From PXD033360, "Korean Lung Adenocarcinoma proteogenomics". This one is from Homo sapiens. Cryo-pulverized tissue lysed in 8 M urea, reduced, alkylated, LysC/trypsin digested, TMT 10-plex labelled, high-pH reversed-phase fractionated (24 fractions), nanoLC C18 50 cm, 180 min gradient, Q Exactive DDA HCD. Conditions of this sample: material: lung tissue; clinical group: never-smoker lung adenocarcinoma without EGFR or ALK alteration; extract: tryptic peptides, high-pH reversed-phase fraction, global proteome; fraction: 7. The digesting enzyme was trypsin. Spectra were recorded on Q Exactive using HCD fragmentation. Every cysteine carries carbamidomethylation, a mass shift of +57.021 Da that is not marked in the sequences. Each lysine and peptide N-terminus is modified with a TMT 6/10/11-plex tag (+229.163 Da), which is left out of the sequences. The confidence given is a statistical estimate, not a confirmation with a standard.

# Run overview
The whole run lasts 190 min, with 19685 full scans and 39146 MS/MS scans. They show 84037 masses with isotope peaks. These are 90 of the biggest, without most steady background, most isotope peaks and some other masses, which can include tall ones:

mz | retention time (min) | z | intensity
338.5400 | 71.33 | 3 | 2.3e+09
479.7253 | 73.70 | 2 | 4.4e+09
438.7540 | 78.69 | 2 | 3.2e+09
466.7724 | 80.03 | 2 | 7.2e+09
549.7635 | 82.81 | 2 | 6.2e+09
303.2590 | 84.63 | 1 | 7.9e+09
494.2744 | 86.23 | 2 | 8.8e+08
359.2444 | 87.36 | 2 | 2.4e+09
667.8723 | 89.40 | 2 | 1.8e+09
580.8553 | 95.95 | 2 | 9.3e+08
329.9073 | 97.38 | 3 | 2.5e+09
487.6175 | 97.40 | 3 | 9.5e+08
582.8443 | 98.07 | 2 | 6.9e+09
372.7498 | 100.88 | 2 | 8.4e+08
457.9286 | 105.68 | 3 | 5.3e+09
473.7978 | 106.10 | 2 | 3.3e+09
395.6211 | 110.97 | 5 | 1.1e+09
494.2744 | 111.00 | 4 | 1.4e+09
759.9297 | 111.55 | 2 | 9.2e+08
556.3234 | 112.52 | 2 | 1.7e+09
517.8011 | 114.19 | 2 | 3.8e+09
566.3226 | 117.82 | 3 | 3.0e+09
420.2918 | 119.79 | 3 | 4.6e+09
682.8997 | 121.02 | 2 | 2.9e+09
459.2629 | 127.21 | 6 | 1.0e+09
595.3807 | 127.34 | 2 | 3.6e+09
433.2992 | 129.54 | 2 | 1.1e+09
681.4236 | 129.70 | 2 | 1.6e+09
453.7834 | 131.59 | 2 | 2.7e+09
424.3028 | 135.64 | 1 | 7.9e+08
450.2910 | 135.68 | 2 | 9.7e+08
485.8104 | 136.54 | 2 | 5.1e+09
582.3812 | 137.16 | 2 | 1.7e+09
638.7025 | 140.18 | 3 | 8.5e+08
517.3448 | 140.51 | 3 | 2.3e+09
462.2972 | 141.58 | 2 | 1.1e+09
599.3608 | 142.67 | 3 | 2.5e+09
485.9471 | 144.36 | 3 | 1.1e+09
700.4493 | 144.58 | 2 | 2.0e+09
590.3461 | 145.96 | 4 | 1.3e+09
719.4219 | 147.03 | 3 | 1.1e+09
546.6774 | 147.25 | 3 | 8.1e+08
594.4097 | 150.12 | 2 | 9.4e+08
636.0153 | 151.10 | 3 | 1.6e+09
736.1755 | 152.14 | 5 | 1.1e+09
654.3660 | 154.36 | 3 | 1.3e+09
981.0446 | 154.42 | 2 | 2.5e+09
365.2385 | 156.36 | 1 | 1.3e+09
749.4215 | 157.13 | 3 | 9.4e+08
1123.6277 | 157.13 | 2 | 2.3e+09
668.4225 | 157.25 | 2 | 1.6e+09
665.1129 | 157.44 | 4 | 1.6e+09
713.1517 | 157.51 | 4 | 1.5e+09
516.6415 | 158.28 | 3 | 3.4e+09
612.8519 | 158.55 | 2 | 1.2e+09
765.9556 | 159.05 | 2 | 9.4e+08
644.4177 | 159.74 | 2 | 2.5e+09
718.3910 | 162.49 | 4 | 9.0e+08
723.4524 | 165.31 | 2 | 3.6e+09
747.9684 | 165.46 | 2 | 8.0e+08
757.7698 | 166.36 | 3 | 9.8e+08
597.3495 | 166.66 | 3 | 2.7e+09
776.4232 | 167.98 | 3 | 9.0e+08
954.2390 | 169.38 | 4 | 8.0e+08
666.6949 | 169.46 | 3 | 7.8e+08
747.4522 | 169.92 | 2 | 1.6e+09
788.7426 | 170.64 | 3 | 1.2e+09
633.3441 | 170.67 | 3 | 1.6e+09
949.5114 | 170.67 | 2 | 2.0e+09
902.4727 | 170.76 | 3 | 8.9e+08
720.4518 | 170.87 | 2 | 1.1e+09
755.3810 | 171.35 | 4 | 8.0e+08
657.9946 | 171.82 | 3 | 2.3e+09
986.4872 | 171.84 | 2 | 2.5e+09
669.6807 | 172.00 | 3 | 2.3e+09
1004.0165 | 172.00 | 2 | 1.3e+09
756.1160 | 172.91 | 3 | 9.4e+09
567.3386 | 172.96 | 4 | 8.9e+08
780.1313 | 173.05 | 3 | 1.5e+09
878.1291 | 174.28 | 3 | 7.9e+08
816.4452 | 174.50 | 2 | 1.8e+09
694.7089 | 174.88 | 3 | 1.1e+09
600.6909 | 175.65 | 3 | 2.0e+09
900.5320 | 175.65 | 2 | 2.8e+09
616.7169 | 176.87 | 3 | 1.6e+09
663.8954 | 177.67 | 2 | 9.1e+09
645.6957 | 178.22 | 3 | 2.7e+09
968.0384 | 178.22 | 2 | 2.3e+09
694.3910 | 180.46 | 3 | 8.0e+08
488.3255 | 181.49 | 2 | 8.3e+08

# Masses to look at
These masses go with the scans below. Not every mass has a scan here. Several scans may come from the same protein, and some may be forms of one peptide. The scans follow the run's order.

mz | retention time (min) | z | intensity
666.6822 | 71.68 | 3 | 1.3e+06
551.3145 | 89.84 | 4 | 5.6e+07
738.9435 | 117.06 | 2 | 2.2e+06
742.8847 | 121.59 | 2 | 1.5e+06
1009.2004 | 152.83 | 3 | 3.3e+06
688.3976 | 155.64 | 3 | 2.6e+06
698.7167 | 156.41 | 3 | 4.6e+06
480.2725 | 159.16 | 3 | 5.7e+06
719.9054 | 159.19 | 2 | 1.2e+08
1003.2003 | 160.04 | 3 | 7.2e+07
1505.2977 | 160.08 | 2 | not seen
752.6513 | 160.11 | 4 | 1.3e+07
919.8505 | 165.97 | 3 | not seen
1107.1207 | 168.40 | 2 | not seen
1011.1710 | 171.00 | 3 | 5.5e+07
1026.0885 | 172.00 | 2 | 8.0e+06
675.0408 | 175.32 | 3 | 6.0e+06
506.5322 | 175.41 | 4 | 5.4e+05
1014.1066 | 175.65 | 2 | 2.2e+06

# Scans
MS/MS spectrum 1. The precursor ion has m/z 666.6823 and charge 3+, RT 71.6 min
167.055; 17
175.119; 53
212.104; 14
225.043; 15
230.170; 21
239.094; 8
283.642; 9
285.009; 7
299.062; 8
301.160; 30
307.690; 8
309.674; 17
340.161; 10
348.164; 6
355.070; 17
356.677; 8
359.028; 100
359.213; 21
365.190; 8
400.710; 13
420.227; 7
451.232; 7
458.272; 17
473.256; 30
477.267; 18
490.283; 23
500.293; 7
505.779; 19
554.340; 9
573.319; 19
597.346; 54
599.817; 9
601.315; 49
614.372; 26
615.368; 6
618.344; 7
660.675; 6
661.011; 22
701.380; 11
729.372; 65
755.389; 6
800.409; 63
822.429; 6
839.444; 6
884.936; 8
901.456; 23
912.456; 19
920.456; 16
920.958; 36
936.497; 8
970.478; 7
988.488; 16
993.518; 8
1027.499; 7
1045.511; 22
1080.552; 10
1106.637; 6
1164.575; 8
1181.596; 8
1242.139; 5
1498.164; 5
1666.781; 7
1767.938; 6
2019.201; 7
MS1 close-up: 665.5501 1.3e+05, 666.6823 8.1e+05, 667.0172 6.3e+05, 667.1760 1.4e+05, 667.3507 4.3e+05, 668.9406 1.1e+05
Interpreted peaks: 175.119 y1+ +R, 614.372 y5+, 307.690 y5++, 477.267 y8++ +PNQ, 505.779 y9++ +G, 599.817 y11++ +TS, 359.213 b1+ +E, 473.256 b2+ +N, 601.315 b3+ +Q, 729.372 b4+ +Q, 800.409 b5+ +A, 901.456 b6+ +T, 988.488 b7+ +S, 1045.511 b8+ +G, 912.456 b15++, 500.293 y4-NH3+, 597.346 y5-NH3+, 839.444 y7-NH3+, 420.227 y7-NH3++, 936.497 y8-NH3+, 993.518 y9-NH3+, 1080.552 y10-NH3+, 1181.596 y11-NH3+, 970.478 b7-H2O+, 1027.499 b8-H2O+, 573.319 a3+, 701.380 a4+, 660.675 prec-H2O+++, 661.011 prec-NH3+++, 212.104 internal PN, 340.161 internal PNQ, 230.170 cleaved tag
Best candidate: ENQQATSGPNQPSVRR (0.99)
From: Y-box-binding protein 3 (YBX3, P16989)

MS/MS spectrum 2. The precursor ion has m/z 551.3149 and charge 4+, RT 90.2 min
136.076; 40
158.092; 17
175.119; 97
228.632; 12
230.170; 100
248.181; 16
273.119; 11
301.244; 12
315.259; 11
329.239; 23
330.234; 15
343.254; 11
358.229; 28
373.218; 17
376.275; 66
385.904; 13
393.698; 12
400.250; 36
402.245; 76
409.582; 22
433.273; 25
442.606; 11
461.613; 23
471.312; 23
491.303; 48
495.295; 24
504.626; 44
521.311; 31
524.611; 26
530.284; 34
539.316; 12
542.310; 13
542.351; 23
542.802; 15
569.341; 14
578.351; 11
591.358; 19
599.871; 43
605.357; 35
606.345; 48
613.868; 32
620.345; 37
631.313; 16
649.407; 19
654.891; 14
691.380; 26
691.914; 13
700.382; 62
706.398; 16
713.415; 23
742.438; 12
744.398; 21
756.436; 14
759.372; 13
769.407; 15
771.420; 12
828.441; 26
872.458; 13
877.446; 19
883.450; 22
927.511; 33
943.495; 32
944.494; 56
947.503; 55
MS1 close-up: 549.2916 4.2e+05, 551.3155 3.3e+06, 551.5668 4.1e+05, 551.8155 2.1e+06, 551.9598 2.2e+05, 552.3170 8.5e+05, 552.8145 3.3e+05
Interpreted peaks: 376.275 y1+ +K, 491.303 y2+ +D, 620.345 y3+ +E, 691.380 y4+ +A, 877.446 y6+ +GE, 578.351 b9++, 385.904 b9+++, 613.868 b10++ +A, 409.582 b10+++, 442.606 b11+++ +V, 691.914 b12++ +G, 461.613 b12+++, 756.436 b13++ +E, 504.626 b13+++, 521.311 b8-NH3++, 569.341 b9-H2O++, 605.357 b10-NH3++, 654.891 b11-NH3++, 230.170 cleaved tag
Best candidate: GPPRPRPAPAVGEAEDK (0.99)
From: Y-box-binding protein 3 (YBX3, P16989)

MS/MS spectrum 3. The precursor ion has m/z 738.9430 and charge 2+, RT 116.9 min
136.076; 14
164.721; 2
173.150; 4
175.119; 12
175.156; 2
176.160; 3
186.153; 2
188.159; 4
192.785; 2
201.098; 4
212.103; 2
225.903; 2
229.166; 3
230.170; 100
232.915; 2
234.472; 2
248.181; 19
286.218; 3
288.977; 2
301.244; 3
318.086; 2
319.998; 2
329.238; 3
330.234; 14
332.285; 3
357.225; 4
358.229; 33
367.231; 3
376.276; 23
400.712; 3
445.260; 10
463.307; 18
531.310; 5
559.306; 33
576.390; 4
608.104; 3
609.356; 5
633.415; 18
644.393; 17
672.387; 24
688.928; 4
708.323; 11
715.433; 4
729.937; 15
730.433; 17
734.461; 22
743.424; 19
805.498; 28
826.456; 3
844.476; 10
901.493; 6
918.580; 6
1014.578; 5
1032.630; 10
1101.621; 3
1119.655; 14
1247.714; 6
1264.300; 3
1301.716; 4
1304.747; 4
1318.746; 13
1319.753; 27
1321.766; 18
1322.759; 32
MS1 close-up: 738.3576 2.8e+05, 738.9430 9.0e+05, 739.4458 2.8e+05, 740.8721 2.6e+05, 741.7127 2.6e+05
Interpreted peaks: 376.276 y1+ +K, 463.307 y2+ +S, 576.390 y3+ +L, 633.415 y4+ +G, 734.461 y5+ +T, 805.498 y6+ +A, 918.580 y7+ +L, 1032.630 y8+ +N, 1119.655 y9+ +S, 358.229 b1+ +Q, 445.260 b2+ +S, 559.306 b3+ +N, 672.387 b4+ +L, 743.424 b5+ +A, 844.476 b6+ +T, 901.493 b7+ +G, 1014.578 b8+ +L, 826.456 b6-H2O+, 330.234 a1+, 531.310 a3+, 644.393 a4+, 715.433 a5+, 729.937 prec-H2O++, 730.433 prec-NH3++, 230.170 cleaved tag
Best candidate: QSNLATGLSK (0.99)
From: SH3 domain-containing protein 19 (SH3D19, Q5HYK7)

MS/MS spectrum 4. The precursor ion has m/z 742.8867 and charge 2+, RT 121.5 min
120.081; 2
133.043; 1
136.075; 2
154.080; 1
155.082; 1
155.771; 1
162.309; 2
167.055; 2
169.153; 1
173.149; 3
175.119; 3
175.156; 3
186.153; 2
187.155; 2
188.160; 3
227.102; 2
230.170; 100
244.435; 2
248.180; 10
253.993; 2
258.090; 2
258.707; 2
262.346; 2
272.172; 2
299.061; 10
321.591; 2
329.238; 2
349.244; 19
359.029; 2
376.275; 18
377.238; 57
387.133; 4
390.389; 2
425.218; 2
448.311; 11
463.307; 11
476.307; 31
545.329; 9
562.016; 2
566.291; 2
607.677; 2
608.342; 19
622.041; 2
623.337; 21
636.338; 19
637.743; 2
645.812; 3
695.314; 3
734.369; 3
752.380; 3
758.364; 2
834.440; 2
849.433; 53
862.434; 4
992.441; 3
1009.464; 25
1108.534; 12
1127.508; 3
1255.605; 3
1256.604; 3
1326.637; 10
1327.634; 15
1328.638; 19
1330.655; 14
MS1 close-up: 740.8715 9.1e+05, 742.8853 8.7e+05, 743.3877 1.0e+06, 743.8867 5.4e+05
Interpreted peaks: 376.275 y1+ +K, 463.307 y2+ +S, 623.337 y3+ +C, 752.380 y4+ +E, 849.433 y5+ +P, 425.218 y5++, 1009.464 y6+ +C, 1108.534 y7+ +V, 377.238 b1+ +F, 476.307 b2+ +V, 636.338 b3+ +C, 862.434 b5+ +PE, 992.441 y6-NH3+, 349.244 a1+, 448.311 a2+, 608.342 a3+, 834.440 a5+, 734.369 prec-NH3++, 227.102 internal PE, 258.090 internal CP, 387.133 internal CPE, 120.081 imm F, 133.043 imm C(cam), 230.170 cleaved tag
Best candidate: FVCPECSK (0.99)
From: Transcription factor Sp3 (SP3, Q02447)

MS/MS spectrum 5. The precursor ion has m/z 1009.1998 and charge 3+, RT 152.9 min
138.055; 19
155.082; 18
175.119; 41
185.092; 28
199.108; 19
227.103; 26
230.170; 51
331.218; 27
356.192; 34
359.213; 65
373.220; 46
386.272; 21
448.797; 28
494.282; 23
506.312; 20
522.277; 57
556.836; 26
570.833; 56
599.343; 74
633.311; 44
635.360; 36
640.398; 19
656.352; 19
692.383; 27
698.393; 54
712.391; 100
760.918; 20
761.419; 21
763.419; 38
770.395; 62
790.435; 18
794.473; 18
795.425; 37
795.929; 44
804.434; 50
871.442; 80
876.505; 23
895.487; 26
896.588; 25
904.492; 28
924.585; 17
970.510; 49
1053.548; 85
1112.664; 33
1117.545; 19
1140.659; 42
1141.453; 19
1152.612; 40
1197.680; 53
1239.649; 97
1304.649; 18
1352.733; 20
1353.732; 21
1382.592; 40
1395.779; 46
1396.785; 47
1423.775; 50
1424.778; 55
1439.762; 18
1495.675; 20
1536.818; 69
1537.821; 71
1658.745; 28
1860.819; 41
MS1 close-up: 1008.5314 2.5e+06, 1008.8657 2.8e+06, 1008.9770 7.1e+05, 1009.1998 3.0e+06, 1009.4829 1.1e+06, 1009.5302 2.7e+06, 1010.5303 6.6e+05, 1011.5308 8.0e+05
Interpreted peaks: 175.119 y1+ +R, 373.220 y3+ +PT, 656.352 y5+ +PW, 770.395 y7+ +GG, 871.442 y8+ +T, 970.510 y9+ +V, 1117.545 y10+ +M(ox), 386.272 b1+ +R, 924.585 b7+, 506.312 b8++ +S, 1140.659 b9+ +E, 570.833 b9++, 1197.680 b10+ +G, 599.343 b10++, 1423.775 b12+ +PE, 712.391 b12++, 760.918 b13++ +P, 804.434 b14++ +S, 904.492 b16++ +IS, 356.192 y3-NH3+, 1053.548 y10-CH4SO+, 1152.612 y11-CH4SO+, 1239.649 y12-CH4SO+, 1352.733 y13-CH4SO+, 1439.762 y14-CH4SO+, 1536.818 y15-CH4SO+, 640.398 b4-NH3+, 794.473 b6-NH3+, 795.425 b14-H2O++, 895.487 b16-H2O++, 896.588 a7+, 1112.664 a9+, 1395.779 a12+, 155.082 internal GP, 185.092 internal PS, 199.108 internal PT, 227.103 internal PE, 230.170 cleaved tag, 761.419 b13++ M+1, 795.929 b14-H2O++ M+1, 1353.732 y13-CH4SO+ M+1, 1396.785 a12+ M+1, 1424.778 b12+ M+1, 1537.821 y15-CH4SO+ M+1
Best candidate: RLTGPGLSEGPEPSISVM(ox)VTGGPWPTR with an M+2 precursor (0.99)
From: Marginal zone B- and B1-cell-specific protein (MZB1, Q8WU39)

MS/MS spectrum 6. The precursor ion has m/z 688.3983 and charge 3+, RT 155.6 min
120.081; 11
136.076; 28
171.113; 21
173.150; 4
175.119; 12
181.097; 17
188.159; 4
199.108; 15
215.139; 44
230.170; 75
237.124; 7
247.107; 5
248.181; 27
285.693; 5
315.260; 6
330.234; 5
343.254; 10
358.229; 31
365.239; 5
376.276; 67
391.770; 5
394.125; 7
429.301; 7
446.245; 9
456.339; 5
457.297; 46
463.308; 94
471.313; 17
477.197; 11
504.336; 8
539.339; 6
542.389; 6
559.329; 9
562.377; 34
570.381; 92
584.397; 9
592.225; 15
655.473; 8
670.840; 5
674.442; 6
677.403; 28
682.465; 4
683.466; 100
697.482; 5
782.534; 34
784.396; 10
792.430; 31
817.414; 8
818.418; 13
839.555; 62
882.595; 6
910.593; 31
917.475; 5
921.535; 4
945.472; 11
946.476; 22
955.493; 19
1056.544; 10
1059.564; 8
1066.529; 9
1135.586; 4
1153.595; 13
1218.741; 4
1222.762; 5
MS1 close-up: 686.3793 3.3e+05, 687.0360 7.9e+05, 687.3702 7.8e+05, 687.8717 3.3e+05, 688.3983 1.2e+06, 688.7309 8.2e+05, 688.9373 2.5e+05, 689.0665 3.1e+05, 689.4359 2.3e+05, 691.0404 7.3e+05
Interpreted peaks: 376.276 y1+ +K, 463.308 y2+ +S, 562.377 y3+ +V, 677.403 y4+ +D, 792.430 y5+ +D, 955.493 y6+ +Y, 1056.544 y7+ +T, 1153.595 y8+ +P, 358.229 b1+ +Q, 457.297 b2+ +V, 570.381 b3+ +L, 683.466 b4+ +L, 782.534 b5+ +V, 839.555 b6+ +G, 910.593 b7+ +A, 1135.586 y8-H2O+, 330.234 a1+, 429.301 a2+, 542.389 a3+, 655.473 a4+, 882.595 a7+, 171.113 internal PT-CO, 181.097 internal PT-H2O, 199.108 internal PT, 394.125 internal YDD, 477.197 internal PTYD, 592.225 internal PTYDD, 136.076 imm Y, 230.170 cleaved tag
Best candidate: QVLLVGAPTYDDVSK (0.99)
From: Phosphatidylinositol-glycan-specific phospholipase D (GPLD1, P80108)

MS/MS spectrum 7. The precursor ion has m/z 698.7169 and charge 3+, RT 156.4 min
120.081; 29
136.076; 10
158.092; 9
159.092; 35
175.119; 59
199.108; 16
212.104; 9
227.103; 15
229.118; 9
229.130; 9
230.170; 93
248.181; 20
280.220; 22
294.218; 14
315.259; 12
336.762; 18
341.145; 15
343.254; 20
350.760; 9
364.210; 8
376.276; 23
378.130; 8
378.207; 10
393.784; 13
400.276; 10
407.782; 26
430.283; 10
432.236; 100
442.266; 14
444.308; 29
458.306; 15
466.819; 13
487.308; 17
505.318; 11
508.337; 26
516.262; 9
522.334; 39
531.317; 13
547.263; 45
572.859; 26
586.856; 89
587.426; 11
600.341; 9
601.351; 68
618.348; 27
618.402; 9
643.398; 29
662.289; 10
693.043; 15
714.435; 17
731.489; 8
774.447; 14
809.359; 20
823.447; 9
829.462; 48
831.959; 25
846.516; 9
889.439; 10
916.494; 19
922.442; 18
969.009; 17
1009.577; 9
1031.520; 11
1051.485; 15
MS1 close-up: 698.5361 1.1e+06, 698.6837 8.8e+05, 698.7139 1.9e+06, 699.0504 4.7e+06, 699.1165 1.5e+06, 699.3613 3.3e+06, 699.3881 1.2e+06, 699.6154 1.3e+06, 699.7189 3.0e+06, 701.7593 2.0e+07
Interpreted peaks: 175.119 y1+ +R, 432.236 y3+ +WA, 547.263 y4+ +D, 662.289 y5+ +D, 809.359 y6+ +F, 922.442 y7+ +I, 1051.485 y8+ +E, 587.426 b1+ +K, 294.218 b1++, 350.760 b2++ +L, 407.782 b3++ +N, 458.306 b4++ +T, 522.334 b5++ +Q, 586.856 b6++ +E, 643.398 b7++ +I, 774.447 b9++ +FD, 831.959 b10++ +D, 158.092 y1-NH3+, 229.130 y2-NH3+, 823.447 b10-NH3++, 916.494 b11-NH3++, 693.043 prec-NH3+++, 378.130 internal FDD, 120.081 imm F, 159.092 imm W, 230.170 cleaved tag
Best candidate: KLNTQEIFDDWAR (0.99)
From: Cytoplasmic dynein 1 heavy chain 1 (DYNC1H1, Q14204)

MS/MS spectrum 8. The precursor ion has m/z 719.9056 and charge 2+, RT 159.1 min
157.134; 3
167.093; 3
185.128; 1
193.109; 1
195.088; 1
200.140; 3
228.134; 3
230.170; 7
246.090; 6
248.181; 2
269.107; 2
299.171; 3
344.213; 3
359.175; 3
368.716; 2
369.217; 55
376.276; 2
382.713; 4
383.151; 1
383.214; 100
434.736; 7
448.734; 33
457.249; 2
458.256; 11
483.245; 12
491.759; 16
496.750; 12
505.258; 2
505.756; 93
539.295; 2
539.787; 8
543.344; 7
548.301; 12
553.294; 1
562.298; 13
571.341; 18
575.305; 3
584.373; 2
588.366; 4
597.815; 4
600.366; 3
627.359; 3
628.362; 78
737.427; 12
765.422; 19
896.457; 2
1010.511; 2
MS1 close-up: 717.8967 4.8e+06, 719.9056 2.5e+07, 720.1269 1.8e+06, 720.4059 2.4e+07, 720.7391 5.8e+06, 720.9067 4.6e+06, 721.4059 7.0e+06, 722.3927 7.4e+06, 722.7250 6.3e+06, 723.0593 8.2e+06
Interpreted peaks: 434.736 y8++, 548.301 y11++ +GGL, 344.213 b1+ +N, 458.256 b3+ +GG, 571.341 b4+ +L, 628.362 b5+ +G, 765.422 b6+ +H, 383.214 b6++, 896.457 b7+ +M, 448.734 b7++, 1010.511 b8+ +N, 505.756 b8++, 562.298 b9++ +I, 597.815 b10++ +A, 539.787 y11-NH3++, 496.750 b8-H2O++, 553.294 b9-H2O++, 543.344 a4+, 600.366 a5+, 737.427 a6+, 157.134 internal IA-CO, 167.093 internal GH-CO, 185.128 internal IA, 195.088 internal GH, 200.140 internal NI-CO, 228.134 internal NI, 246.090 internal MN, 269.107 internal HM, 299.171 internal NIA, 359.175 internal MNI, 383.151 internal HMN, 230.170 cleaved tag
Best candidate: NGGLGHMNIALL (0.99)
From: Thioredoxin-dependent peroxide reductase, mitochondrial (PRDX3, P30048)

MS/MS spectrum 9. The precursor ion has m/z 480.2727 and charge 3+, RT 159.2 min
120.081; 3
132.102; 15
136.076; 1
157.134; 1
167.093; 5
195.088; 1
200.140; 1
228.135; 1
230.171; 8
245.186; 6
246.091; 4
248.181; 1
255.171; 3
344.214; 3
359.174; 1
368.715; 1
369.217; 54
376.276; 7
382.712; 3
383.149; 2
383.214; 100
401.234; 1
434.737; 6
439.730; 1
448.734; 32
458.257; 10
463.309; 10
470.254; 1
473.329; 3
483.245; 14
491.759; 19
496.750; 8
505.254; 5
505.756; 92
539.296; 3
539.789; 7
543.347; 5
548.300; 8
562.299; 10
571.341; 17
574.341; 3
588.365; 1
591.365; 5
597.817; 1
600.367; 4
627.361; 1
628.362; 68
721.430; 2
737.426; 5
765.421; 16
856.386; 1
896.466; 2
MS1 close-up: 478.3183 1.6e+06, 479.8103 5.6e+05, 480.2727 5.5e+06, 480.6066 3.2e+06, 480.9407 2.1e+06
The same neutral mass as scan 8, in a different charge state and at about the same time. Shared peaks include that scan's b6++, b7+, b7++, b8++, b9++, b10++, y8++ and y11++.
Interpreted peaks: 132.102 y1+ +L, 245.186 y2+ +L, 543.347 y5+ +NIA, 434.737 y8++ +GHM, 548.300 y11++ +GGL, 344.214 b1+ +N, 401.234 b2+ +G, 458.257 b3+ +G, 571.341 b4+ +L, 628.362 b5+ +G, 765.421 b6+ +H, 383.214 b6++, 896.466 b7+ +M, 448.734 b7++, 505.756 b8++ +N, 562.299 b9++ +I, 597.817 b10++ +A, 539.789 y11-NH3++, 439.730 b7-H2O++, 496.750 b8-H2O++, 600.367 a5+, 737.426 a6+, 167.093 internal GH-CO, 195.088 internal GH, 200.140 internal NI-CO, 228.135 internal NI, 246.091 internal MN, 359.174 internal MNI, 383.149 internal HMN, 230.171 cleaved tag
Best candidate: NGGLGHMNIALL (0.99)
From: Thioredoxin-dependent peroxide reductase, mitochondrial (PRDX3, P30048)

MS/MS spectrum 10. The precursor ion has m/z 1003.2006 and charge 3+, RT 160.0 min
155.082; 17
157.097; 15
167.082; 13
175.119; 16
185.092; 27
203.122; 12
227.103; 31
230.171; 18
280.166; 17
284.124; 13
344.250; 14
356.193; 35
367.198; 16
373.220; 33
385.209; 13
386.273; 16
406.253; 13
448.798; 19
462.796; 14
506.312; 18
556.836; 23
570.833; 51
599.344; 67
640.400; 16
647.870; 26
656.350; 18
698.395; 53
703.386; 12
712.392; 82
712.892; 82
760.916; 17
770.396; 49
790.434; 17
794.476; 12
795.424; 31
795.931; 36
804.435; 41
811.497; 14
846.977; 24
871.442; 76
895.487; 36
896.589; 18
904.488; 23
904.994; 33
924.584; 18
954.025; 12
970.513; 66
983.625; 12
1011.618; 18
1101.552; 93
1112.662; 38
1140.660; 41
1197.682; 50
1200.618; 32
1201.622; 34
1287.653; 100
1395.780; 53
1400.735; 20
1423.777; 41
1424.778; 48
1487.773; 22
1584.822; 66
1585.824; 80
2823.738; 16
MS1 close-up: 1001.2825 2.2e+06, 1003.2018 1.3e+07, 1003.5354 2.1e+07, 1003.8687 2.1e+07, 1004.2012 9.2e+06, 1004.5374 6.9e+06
Interpreted peaks: 175.119 y1+ +R, 373.220 y3+ +PT, 656.350 y5+ +PW, 770.396 y7+ +GG, 871.442 y8+ +T, 970.513 y9+ +V, 1101.552 y10+ +M, 1200.618 y11+ +V, 1287.653 y12+ +S, 1400.735 y13+ +I, 1487.773 y14+ +S, 1584.822 y15+ +P, 386.273 b1+ +R, 811.497 b6+, 406.253 b6++, 924.584 b7+ +L, 462.796 b7++, 1011.618 b8+ +S, 506.312 b8++, 1140.660 b9+ +E, 570.833 b9++, 1197.682 b10+ +G, 599.344 b10++, 647.870 b11++ +P, 1423.777 b12+ +E, 712.392 b12++, 760.916 b13++ +P, 804.435 b14++ +S, 904.488 b16++ +IS, 954.025 b17++ +V, 356.193 y3-NH3+, 640.400 b4-NH3+, 794.476 b6-NH3+, 703.386 b12-H2O++, 795.424 b14-H2O++, 895.487 b16-H2O++, 896.589 a7+, 983.625 a8+, 1112.662 a9+, 1395.780 a12+, 155.082 internal GP, 157.097 internal PS-CO, 167.082 internal PS-H2O, 185.092 internal PS, 227.103 internal PE, 284.124 internal EGP, 385.209 internal PSIS, 230.171 cleaved tag, 712.892 b12++ M+1, 795.931 b14-H2O++ M+1, 904.994 b16++ M+1, 1201.622 y11+ M+1, 1424.778 b12+ M+1, 1585.824 y15+ M+1
Best candidate: RLTGPGLSEGPEPSISVMVTGGPWPTR (0.99)
From: Marginal zone B- and B1-cell-specific protein (MZB1, Q8WU39)

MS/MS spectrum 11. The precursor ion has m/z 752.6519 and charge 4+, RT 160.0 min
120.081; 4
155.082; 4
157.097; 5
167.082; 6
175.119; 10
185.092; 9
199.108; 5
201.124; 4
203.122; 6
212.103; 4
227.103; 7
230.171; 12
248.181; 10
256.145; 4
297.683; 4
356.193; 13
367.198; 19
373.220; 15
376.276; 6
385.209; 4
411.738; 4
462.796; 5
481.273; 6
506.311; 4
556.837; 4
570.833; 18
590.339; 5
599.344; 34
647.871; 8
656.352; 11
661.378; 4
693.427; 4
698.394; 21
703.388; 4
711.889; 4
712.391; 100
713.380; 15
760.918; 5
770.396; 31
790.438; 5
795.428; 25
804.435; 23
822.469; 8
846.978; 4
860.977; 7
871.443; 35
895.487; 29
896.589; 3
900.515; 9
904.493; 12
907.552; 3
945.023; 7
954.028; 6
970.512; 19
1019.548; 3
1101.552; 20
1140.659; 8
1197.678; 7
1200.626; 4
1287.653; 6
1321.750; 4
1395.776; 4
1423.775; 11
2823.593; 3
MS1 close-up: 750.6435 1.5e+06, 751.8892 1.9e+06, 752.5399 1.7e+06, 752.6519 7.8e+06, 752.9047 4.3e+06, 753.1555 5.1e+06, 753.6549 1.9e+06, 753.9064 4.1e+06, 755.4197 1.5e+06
The same neutral mass as scan 10, at another charge and at about the same time. Recurring here: scan 10's y3+, y5+, y7+, y8+, y9+, y10+, y11+ and y12+.
Interpreted peaks: 175.119 y1+ +R, 373.220 y3+ +PT, 656.352 y5+ +PW, 713.380 y6+ +G, 770.396 y7+ +G, 871.443 y8+ +T, 970.512 y9+ +V, 1101.552 y10+ +M, 1200.626 y11+ +V, 1287.653 y12+ +S, 462.796 b7++, 506.311 b8++ +S, 1140.659 b9+ +E, 570.833 b9++, 1197.678 b10+ +G, 599.344 b10++, 647.871 b11++ +P, 1423.775 b12+ +E, 712.391 b12++, 760.918 b13++ +P, 804.435 b14++ +S, 860.977 b15++ +I, 904.493 b16++ +S, 954.028 b17++ +V, 1019.548 b18++ +M, 356.193 y3-NH3+, 907.552 b7-NH3+, 590.339 b10-H2O++, 703.388 b12-H2O++, 795.428 b14-H2O++, 895.487 b16-H2O++, 945.023 b17-H2O++, 1395.776 a12+, 155.082 internal GP, 157.097 internal PS-CO, 167.082 internal PS-H2O, 185.092 internal PS, 199.108 internal PT, 201.124 internal LS, 212.103 internal GPG, 227.103 internal PE, 385.209 internal PSIS, 230.171 cleaved tag
Best candidate: RLTGPGLSEGPEPSISVMVTGGPWPTR (0.99)
From: Marginal zone B- and B1-cell-specific protein (MZB1, Q8WU39)

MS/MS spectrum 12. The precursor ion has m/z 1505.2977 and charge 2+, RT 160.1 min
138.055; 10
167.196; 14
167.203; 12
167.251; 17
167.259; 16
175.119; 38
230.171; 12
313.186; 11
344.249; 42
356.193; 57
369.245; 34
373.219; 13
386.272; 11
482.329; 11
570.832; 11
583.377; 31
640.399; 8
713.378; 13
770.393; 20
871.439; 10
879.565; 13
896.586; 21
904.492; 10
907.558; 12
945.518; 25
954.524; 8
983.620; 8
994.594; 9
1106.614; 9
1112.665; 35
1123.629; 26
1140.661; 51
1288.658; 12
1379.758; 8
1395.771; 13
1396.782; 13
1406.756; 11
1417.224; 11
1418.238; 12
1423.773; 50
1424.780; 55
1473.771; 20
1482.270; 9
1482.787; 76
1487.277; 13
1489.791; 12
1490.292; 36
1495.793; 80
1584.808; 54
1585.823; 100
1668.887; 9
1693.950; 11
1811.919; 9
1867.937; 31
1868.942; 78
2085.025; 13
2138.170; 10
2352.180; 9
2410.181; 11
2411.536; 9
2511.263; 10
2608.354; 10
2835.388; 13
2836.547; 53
Interpreted peaks: 175.119 y1+ +R, 373.219 y3+ +PT, 713.378 y6+ +GPW, 770.393 y7+ +G, 871.439 y8+ +T, 1584.808 y15+, 1867.937 y18+ +GPE, 386.272 b1+ +R, 1140.661 b9+, 1423.773 b12+ +GPE, 904.492 b16++, 356.193 y3-NH3+, 482.329 b2-NH3+, 583.377 b3-NH3+, 640.399 b4-NH3+, 907.558 b7-NH3+, 994.594 b8-NH3+, 1123.629 b9-NH3+, 1406.756 b12-NH3+, 945.518 b17-NH3++, 1112.665 a9+, 1395.771 a12+, 1495.793 prec-NH3++, 230.171 cleaved tag, 1396.782 a12+ M+1, 1424.780 b12+ M+1, 1585.823 y15+ M+1, 1868.942 y18+ M+1
Best candidate: RLTGPGLSEGPEPSISVMVTGGPWPTR with an M+2 precursor (0.90)
From: Marginal zone B- and B1-cell-specific protein (MZB1, Q8WU39)

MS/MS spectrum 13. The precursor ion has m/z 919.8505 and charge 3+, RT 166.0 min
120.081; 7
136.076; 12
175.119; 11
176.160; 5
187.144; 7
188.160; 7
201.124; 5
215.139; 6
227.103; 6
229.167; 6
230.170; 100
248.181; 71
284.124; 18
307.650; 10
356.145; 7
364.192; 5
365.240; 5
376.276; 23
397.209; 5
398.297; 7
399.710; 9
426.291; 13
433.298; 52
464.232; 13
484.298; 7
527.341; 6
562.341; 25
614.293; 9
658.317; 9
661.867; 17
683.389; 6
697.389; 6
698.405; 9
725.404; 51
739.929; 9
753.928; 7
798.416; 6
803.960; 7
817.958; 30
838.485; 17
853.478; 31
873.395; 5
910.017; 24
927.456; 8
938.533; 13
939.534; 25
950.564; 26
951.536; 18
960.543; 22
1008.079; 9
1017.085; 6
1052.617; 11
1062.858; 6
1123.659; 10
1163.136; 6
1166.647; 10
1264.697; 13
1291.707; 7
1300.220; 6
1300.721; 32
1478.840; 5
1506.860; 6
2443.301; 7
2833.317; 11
Interpreted peaks: 376.276 y1+ +K, 433.298 y2+ +G, 562.341 y3+ +E, 725.404 y4+ +Y, 838.485 y5+ +I, 939.534 y6+ +T, 1052.617 y7+ +L, 1123.659 y8+ +A, 1166.647 y19++, 426.291 b2+ +PV, 527.341 b3+ +T, 698.405 b5+ +GN, 484.298 b7++ +LR, 661.867 b10++ +PEE, 697.389 b11++ +A, 1506.860 b12+ +L, 753.928 b12++, 817.958 b13++ +Q, 853.478 b14++ +A, 910.017 b15++ +L, 960.543 b16++ +T, 1017.085 b17++ +I, 1163.136 b19++ +YE, 950.564 b7-NH3+, 951.536 b16-H2O++, 1008.079 b17-H2O++, 398.297 a2+, 187.144 internal LT-CO, 201.124 internal VT, 215.139 internal LT, 227.103 internal PE, 356.145 internal PEE, 136.076 imm Y, 230.170 cleaved tag
Best candidate: PVTGNLRPEEALQALTIYEGK (0.90)
From: Cytoplasmic dynein 1 heavy chain 1 (DYNC1H1, Q14204)

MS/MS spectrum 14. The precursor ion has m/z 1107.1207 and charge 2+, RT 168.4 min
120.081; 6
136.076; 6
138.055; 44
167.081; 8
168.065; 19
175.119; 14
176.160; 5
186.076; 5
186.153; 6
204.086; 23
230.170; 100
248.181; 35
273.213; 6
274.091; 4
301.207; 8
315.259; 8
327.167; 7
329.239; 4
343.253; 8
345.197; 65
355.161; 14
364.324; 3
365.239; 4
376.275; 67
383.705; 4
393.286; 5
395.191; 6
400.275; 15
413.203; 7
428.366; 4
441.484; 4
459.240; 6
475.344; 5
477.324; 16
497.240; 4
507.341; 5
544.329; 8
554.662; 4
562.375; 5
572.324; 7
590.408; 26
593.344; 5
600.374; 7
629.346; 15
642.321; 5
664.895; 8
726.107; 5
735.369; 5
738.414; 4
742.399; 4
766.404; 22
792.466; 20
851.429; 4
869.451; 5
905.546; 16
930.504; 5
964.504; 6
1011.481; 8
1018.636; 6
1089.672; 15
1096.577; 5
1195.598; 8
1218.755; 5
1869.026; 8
Interpreted peaks: 376.275 y1+ +K, 477.324 y2+ +T, 590.408 y3+ +L, 792.466 y5+ +SD, 905.546 y6+ +L, 1018.636 y7+ +L, 1089.672 y8+ +A, 345.197 b1+ +N(deam), 459.240 b3+ +GG, 572.324 b4+ +L, 629.346 b5+ +G, 766.404 b6+ +H, 1011.481 b8+ +MN, 497.240 b8-H2O++, 544.329 a4+, 738.414 a6+, 230.170 cleaved tag
Best candidate: N(deam)GGLGHMNIALLSDLTK (0.99)
From: Thioredoxin-dependent peroxide reductase, mitochondrial (PRDX3, P30048)

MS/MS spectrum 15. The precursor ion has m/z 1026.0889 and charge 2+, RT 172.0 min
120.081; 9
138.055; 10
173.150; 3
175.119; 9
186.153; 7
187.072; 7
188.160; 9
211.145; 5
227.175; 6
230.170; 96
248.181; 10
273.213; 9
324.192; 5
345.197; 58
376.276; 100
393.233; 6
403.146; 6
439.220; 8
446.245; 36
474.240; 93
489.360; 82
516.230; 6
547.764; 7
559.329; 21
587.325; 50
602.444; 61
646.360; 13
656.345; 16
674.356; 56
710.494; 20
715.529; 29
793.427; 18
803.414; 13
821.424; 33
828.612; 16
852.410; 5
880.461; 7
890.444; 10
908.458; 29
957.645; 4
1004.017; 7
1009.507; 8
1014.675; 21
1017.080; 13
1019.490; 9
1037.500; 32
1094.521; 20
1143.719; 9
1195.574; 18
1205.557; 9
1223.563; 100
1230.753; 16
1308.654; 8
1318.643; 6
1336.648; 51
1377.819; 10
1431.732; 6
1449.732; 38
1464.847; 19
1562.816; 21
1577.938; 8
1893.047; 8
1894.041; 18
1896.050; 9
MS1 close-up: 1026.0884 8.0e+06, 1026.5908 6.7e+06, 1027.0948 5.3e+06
Interpreted peaks: 376.276 y1+ +K, 489.360 y2+ +L, 602.444 y3+ +I, 715.529 y4+ +I, 828.612 y5+ +I, 1014.675 y7+ +GE, 1143.719 y8+ +E, 1230.753 y9+ +S, 1377.819 y10+ +F, 1464.847 y11+ +S, 1577.938 y12+ +L, 345.197 b1+ +D, 474.240 b2+ +E, 587.325 b3+ +L, 674.356 b4+ +S, 821.424 b5+ +F, 908.458 b6+ +S, 1037.500 b7+ +E, 1094.521 b8+ +G, 1223.563 b9+ +E, 1336.648 b10+ +I, 1449.732 b11+ +I, 1562.816 b12+ +I, 656.345 b4-H2O+, 803.414 b5-H2O+, 890.444 b6-H2O+, 1019.490 b7-H2O+, 1205.557 b9-H2O+, 1318.643 b10-H2O+, 1431.732 b11-H2O+, 446.245 a2+, 559.329 a3+, 646.360 a4+, 793.427 a5+, 880.461 a6+, 1009.507 a7+, 1195.574 a9+, 1308.654 a10+, 1017.080 prec-H2O++, 187.072 internal EG, 227.175 internal II, 403.146 internal SEGE, 120.081 imm F, 230.170 cleaved tag
Best candidate: DELSFSEGEIIILK (0.99)
From: SH3 domain-containing protein 19 (SH3D19, Q5HYK7)

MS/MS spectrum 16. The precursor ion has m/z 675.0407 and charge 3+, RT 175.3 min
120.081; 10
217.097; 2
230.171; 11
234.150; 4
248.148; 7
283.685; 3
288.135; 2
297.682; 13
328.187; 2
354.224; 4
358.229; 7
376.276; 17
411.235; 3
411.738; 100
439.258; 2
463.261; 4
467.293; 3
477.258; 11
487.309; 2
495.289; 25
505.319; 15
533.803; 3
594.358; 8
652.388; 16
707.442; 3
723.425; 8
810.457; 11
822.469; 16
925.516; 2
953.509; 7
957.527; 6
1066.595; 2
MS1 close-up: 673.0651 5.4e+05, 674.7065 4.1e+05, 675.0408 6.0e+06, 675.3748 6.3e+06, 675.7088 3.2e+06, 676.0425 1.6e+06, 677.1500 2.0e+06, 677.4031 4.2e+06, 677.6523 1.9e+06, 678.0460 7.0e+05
Interpreted peaks: 376.276 y1+ +K, 505.319 y2+ +E, 652.388 y3+ +F, 723.425 y4+ +A, 810.457 y5+ +S, 957.527 y6+ +F, 358.229 b1+ +Q, 495.289 b2+ +H, 248.148 b2++, 594.358 b3+ +V, 297.682 b3++, 707.442 b4+ +L, 354.224 b4++, 822.469 b5+ +D, 411.738 b5++, 953.509 b6+ +M, 477.258 b6++, 1066.595 b7+ +L, 533.803 b7++, 487.309 y2-H2O+, 467.293 a2+, 925.516 a6+, 328.187 internal VLD, 120.081 imm F, 230.171 cleaved tag
Best candidate: QHVLDMLFSAFEK (0.99)
From: General transcription factor IIF subunit 2 (GTF2F2, P13984)

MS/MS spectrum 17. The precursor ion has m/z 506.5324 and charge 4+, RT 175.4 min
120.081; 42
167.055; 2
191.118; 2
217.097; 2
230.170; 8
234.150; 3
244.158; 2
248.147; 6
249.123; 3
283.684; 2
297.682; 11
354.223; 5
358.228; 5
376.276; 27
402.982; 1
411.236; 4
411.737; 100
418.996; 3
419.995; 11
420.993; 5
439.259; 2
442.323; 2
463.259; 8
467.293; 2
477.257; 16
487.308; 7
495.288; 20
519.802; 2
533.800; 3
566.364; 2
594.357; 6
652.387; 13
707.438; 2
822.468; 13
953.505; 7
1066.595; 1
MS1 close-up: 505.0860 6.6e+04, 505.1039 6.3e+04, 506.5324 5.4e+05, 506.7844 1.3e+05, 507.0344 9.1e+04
The same neutral mass as scan 16, at another charge and at about the same time. The peaks in common include that scan's b5+, b5++, b6+, b6++, b7+, b7++, y1+ and y3+.
Interpreted peaks: 376.276 y1+ +K, 652.387 y3+ +FE, 358.228 b1+ +Q, 495.288 b2+ +H, 248.147 b2++, 594.357 b3+ +V, 297.682 b3++, 707.438 b4+ +L, 354.223 b4++, 822.468 b5+ +D, 411.737 b5++, 953.505 b6+ +M, 477.257 b6++, 1066.595 b7+ +L, 533.800 b7++, 487.308 y2-H2O+, 244.158 y2-H2O++, 467.293 a2+, 566.364 a3+, 120.081 imm F, 230.170 cleaved tag
Best candidate: QHVLDMLFSAFEK (0.99)
From: General transcription factor IIF subunit 2 (GTF2F2, P13984)

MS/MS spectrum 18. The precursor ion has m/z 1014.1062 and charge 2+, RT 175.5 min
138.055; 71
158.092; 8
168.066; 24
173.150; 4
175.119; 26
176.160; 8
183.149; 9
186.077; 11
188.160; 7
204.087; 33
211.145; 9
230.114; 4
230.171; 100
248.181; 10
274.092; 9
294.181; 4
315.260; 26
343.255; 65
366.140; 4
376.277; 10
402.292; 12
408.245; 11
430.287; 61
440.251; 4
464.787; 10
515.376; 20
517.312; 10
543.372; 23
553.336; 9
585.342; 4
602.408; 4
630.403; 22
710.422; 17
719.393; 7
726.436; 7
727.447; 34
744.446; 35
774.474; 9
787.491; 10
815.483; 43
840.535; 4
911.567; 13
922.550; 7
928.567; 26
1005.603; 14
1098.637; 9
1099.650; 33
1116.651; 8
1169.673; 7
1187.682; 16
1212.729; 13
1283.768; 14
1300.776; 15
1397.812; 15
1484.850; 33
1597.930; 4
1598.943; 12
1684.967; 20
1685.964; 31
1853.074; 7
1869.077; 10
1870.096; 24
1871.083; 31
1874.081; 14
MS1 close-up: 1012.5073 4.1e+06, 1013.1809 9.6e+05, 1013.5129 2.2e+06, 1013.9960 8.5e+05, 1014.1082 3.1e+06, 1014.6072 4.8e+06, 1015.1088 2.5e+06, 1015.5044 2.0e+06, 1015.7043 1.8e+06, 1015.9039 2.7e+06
Interpreted peaks: 175.119 y1+ +R, 517.312 y4+ +TQL, 727.447 y6+ +PL, 840.535 y7+ +L, 911.567 y8+ +A, 1099.650 y10+ +ST, 1212.729 y11+ +I, 1283.768 y12+ +A, 1484.850 y14+ +SN, 1597.930 y15+ +L, 1684.967 y16+ +S, 343.255 b1+ +L, 430.287 b2+ +S, 543.372 b3+ +L, 630.403 b4+ +S, 744.446 b5+ +N, 815.483 b6+ +A, 928.567 b7+ +I, 1116.651 b9+ +ST, 1187.682 b10+ +A, 1300.776 b11+ +L, 1397.812 b12+ +P, 158.092 y1-NH3+, 710.422 y6-NH3+, 726.436 b5-H2O+, 1098.637 b9-H2O+, 1169.673 b10-H2O+, 315.260 a1+, 402.292 a2+, 515.376 a3+, 602.408 a4+, 787.491 a6+, 1005.603 prec-NH3++, 183.149 internal LP-CO, 211.145 internal LP, 230.114 internal TQ, 440.251 internal PLTQ, 553.336 internal PLTQL, 230.171 cleaved tag, 1685.964 y16+ M+1
Best candidate: LSLSNAISTALPLTQLR (0.99)
From: Cytoplasmic dynein 1 heavy chain 1 (DYNC1H1, Q14204)

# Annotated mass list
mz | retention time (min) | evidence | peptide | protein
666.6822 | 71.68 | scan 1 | ENQQATSGPNQPSVRR | YBX3
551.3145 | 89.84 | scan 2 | GPPRPRPAPAVGEAEDK | YBX3
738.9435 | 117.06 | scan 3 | QSNLATGLSK | SH3D19
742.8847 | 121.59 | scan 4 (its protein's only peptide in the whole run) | FVCPECSK | SP3 (rests on one peptide)
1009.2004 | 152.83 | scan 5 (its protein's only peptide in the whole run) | RLTGPGLSEGPEPSISVM(ox)VTGGPWPTR with an M+2 precursor | MZB1 (rests on one peptide)
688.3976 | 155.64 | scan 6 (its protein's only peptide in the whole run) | QVLLVGAPTYDDVSK | GPLD1 (rests on one peptide)
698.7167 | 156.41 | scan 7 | KLNTQEIFDDWAR | DYNC1H1
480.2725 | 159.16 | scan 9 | NGGLGHMNIALL | PRDX3
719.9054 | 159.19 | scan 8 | NGGLGHMNIALL | PRDX3
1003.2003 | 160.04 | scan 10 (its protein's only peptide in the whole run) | RLTGPGLSEGPEPSISVMVTGGPWPTR | MZB1 (rests on one peptide)
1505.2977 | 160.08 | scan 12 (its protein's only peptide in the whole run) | RLTGPGLSEGPEPSISVMVTGGPWPTR with an M+2 precursor | MZB1 (rests on one peptide)
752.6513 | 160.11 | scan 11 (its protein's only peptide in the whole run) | RLTGPGLSEGPEPSISVMVTGGPWPTR | MZB1 (rests on one peptide)
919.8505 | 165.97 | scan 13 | PVTGNLRPEEALQALTIYEGK | DYNC1H1
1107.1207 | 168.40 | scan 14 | N(deam)GGLGHMNIALLSDLTK | PRDX3
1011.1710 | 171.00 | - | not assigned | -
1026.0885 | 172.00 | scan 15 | DELSFSEGEIIILK | SH3D19
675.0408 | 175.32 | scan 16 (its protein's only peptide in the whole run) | QHVLDMLFSAFEK | GTF2F2 (rests on one peptide)
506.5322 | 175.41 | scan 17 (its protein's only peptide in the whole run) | QHVLDMLFSAFEK | GTF2F2 (rests on one peptide)
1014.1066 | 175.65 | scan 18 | LSLSNAISTALPLTQLR | DYNC1H1

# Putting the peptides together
- Scans 1 and 2: 2 peptides of Y-box-binding protein 3 (YBX3, P16989). These scans cover residues 295-327 of its 372 residues.
- Scans 3 and 15: 2 peptides of SH3 domain-containing protein 19 (SH3D19, Q5HYK7). These scans cover residues 377-386 and 588-601 of its 790 residues.
- Scans 7, 13 and 18: 3 peptides of Cytoplasmic dynein 1 heavy chain 1 (DYNC1H1, Q14204). These scans cover residues 692-704, 1266-1286 and 4575-4591 of its 4646 residues.
- Scans 8, 9 and 14: 2 peptides of Thioredoxin-dependent peroxide reductase, mitochondrial (PRDX3, P30048). These scans cover residues 150-166 of its 256 residues.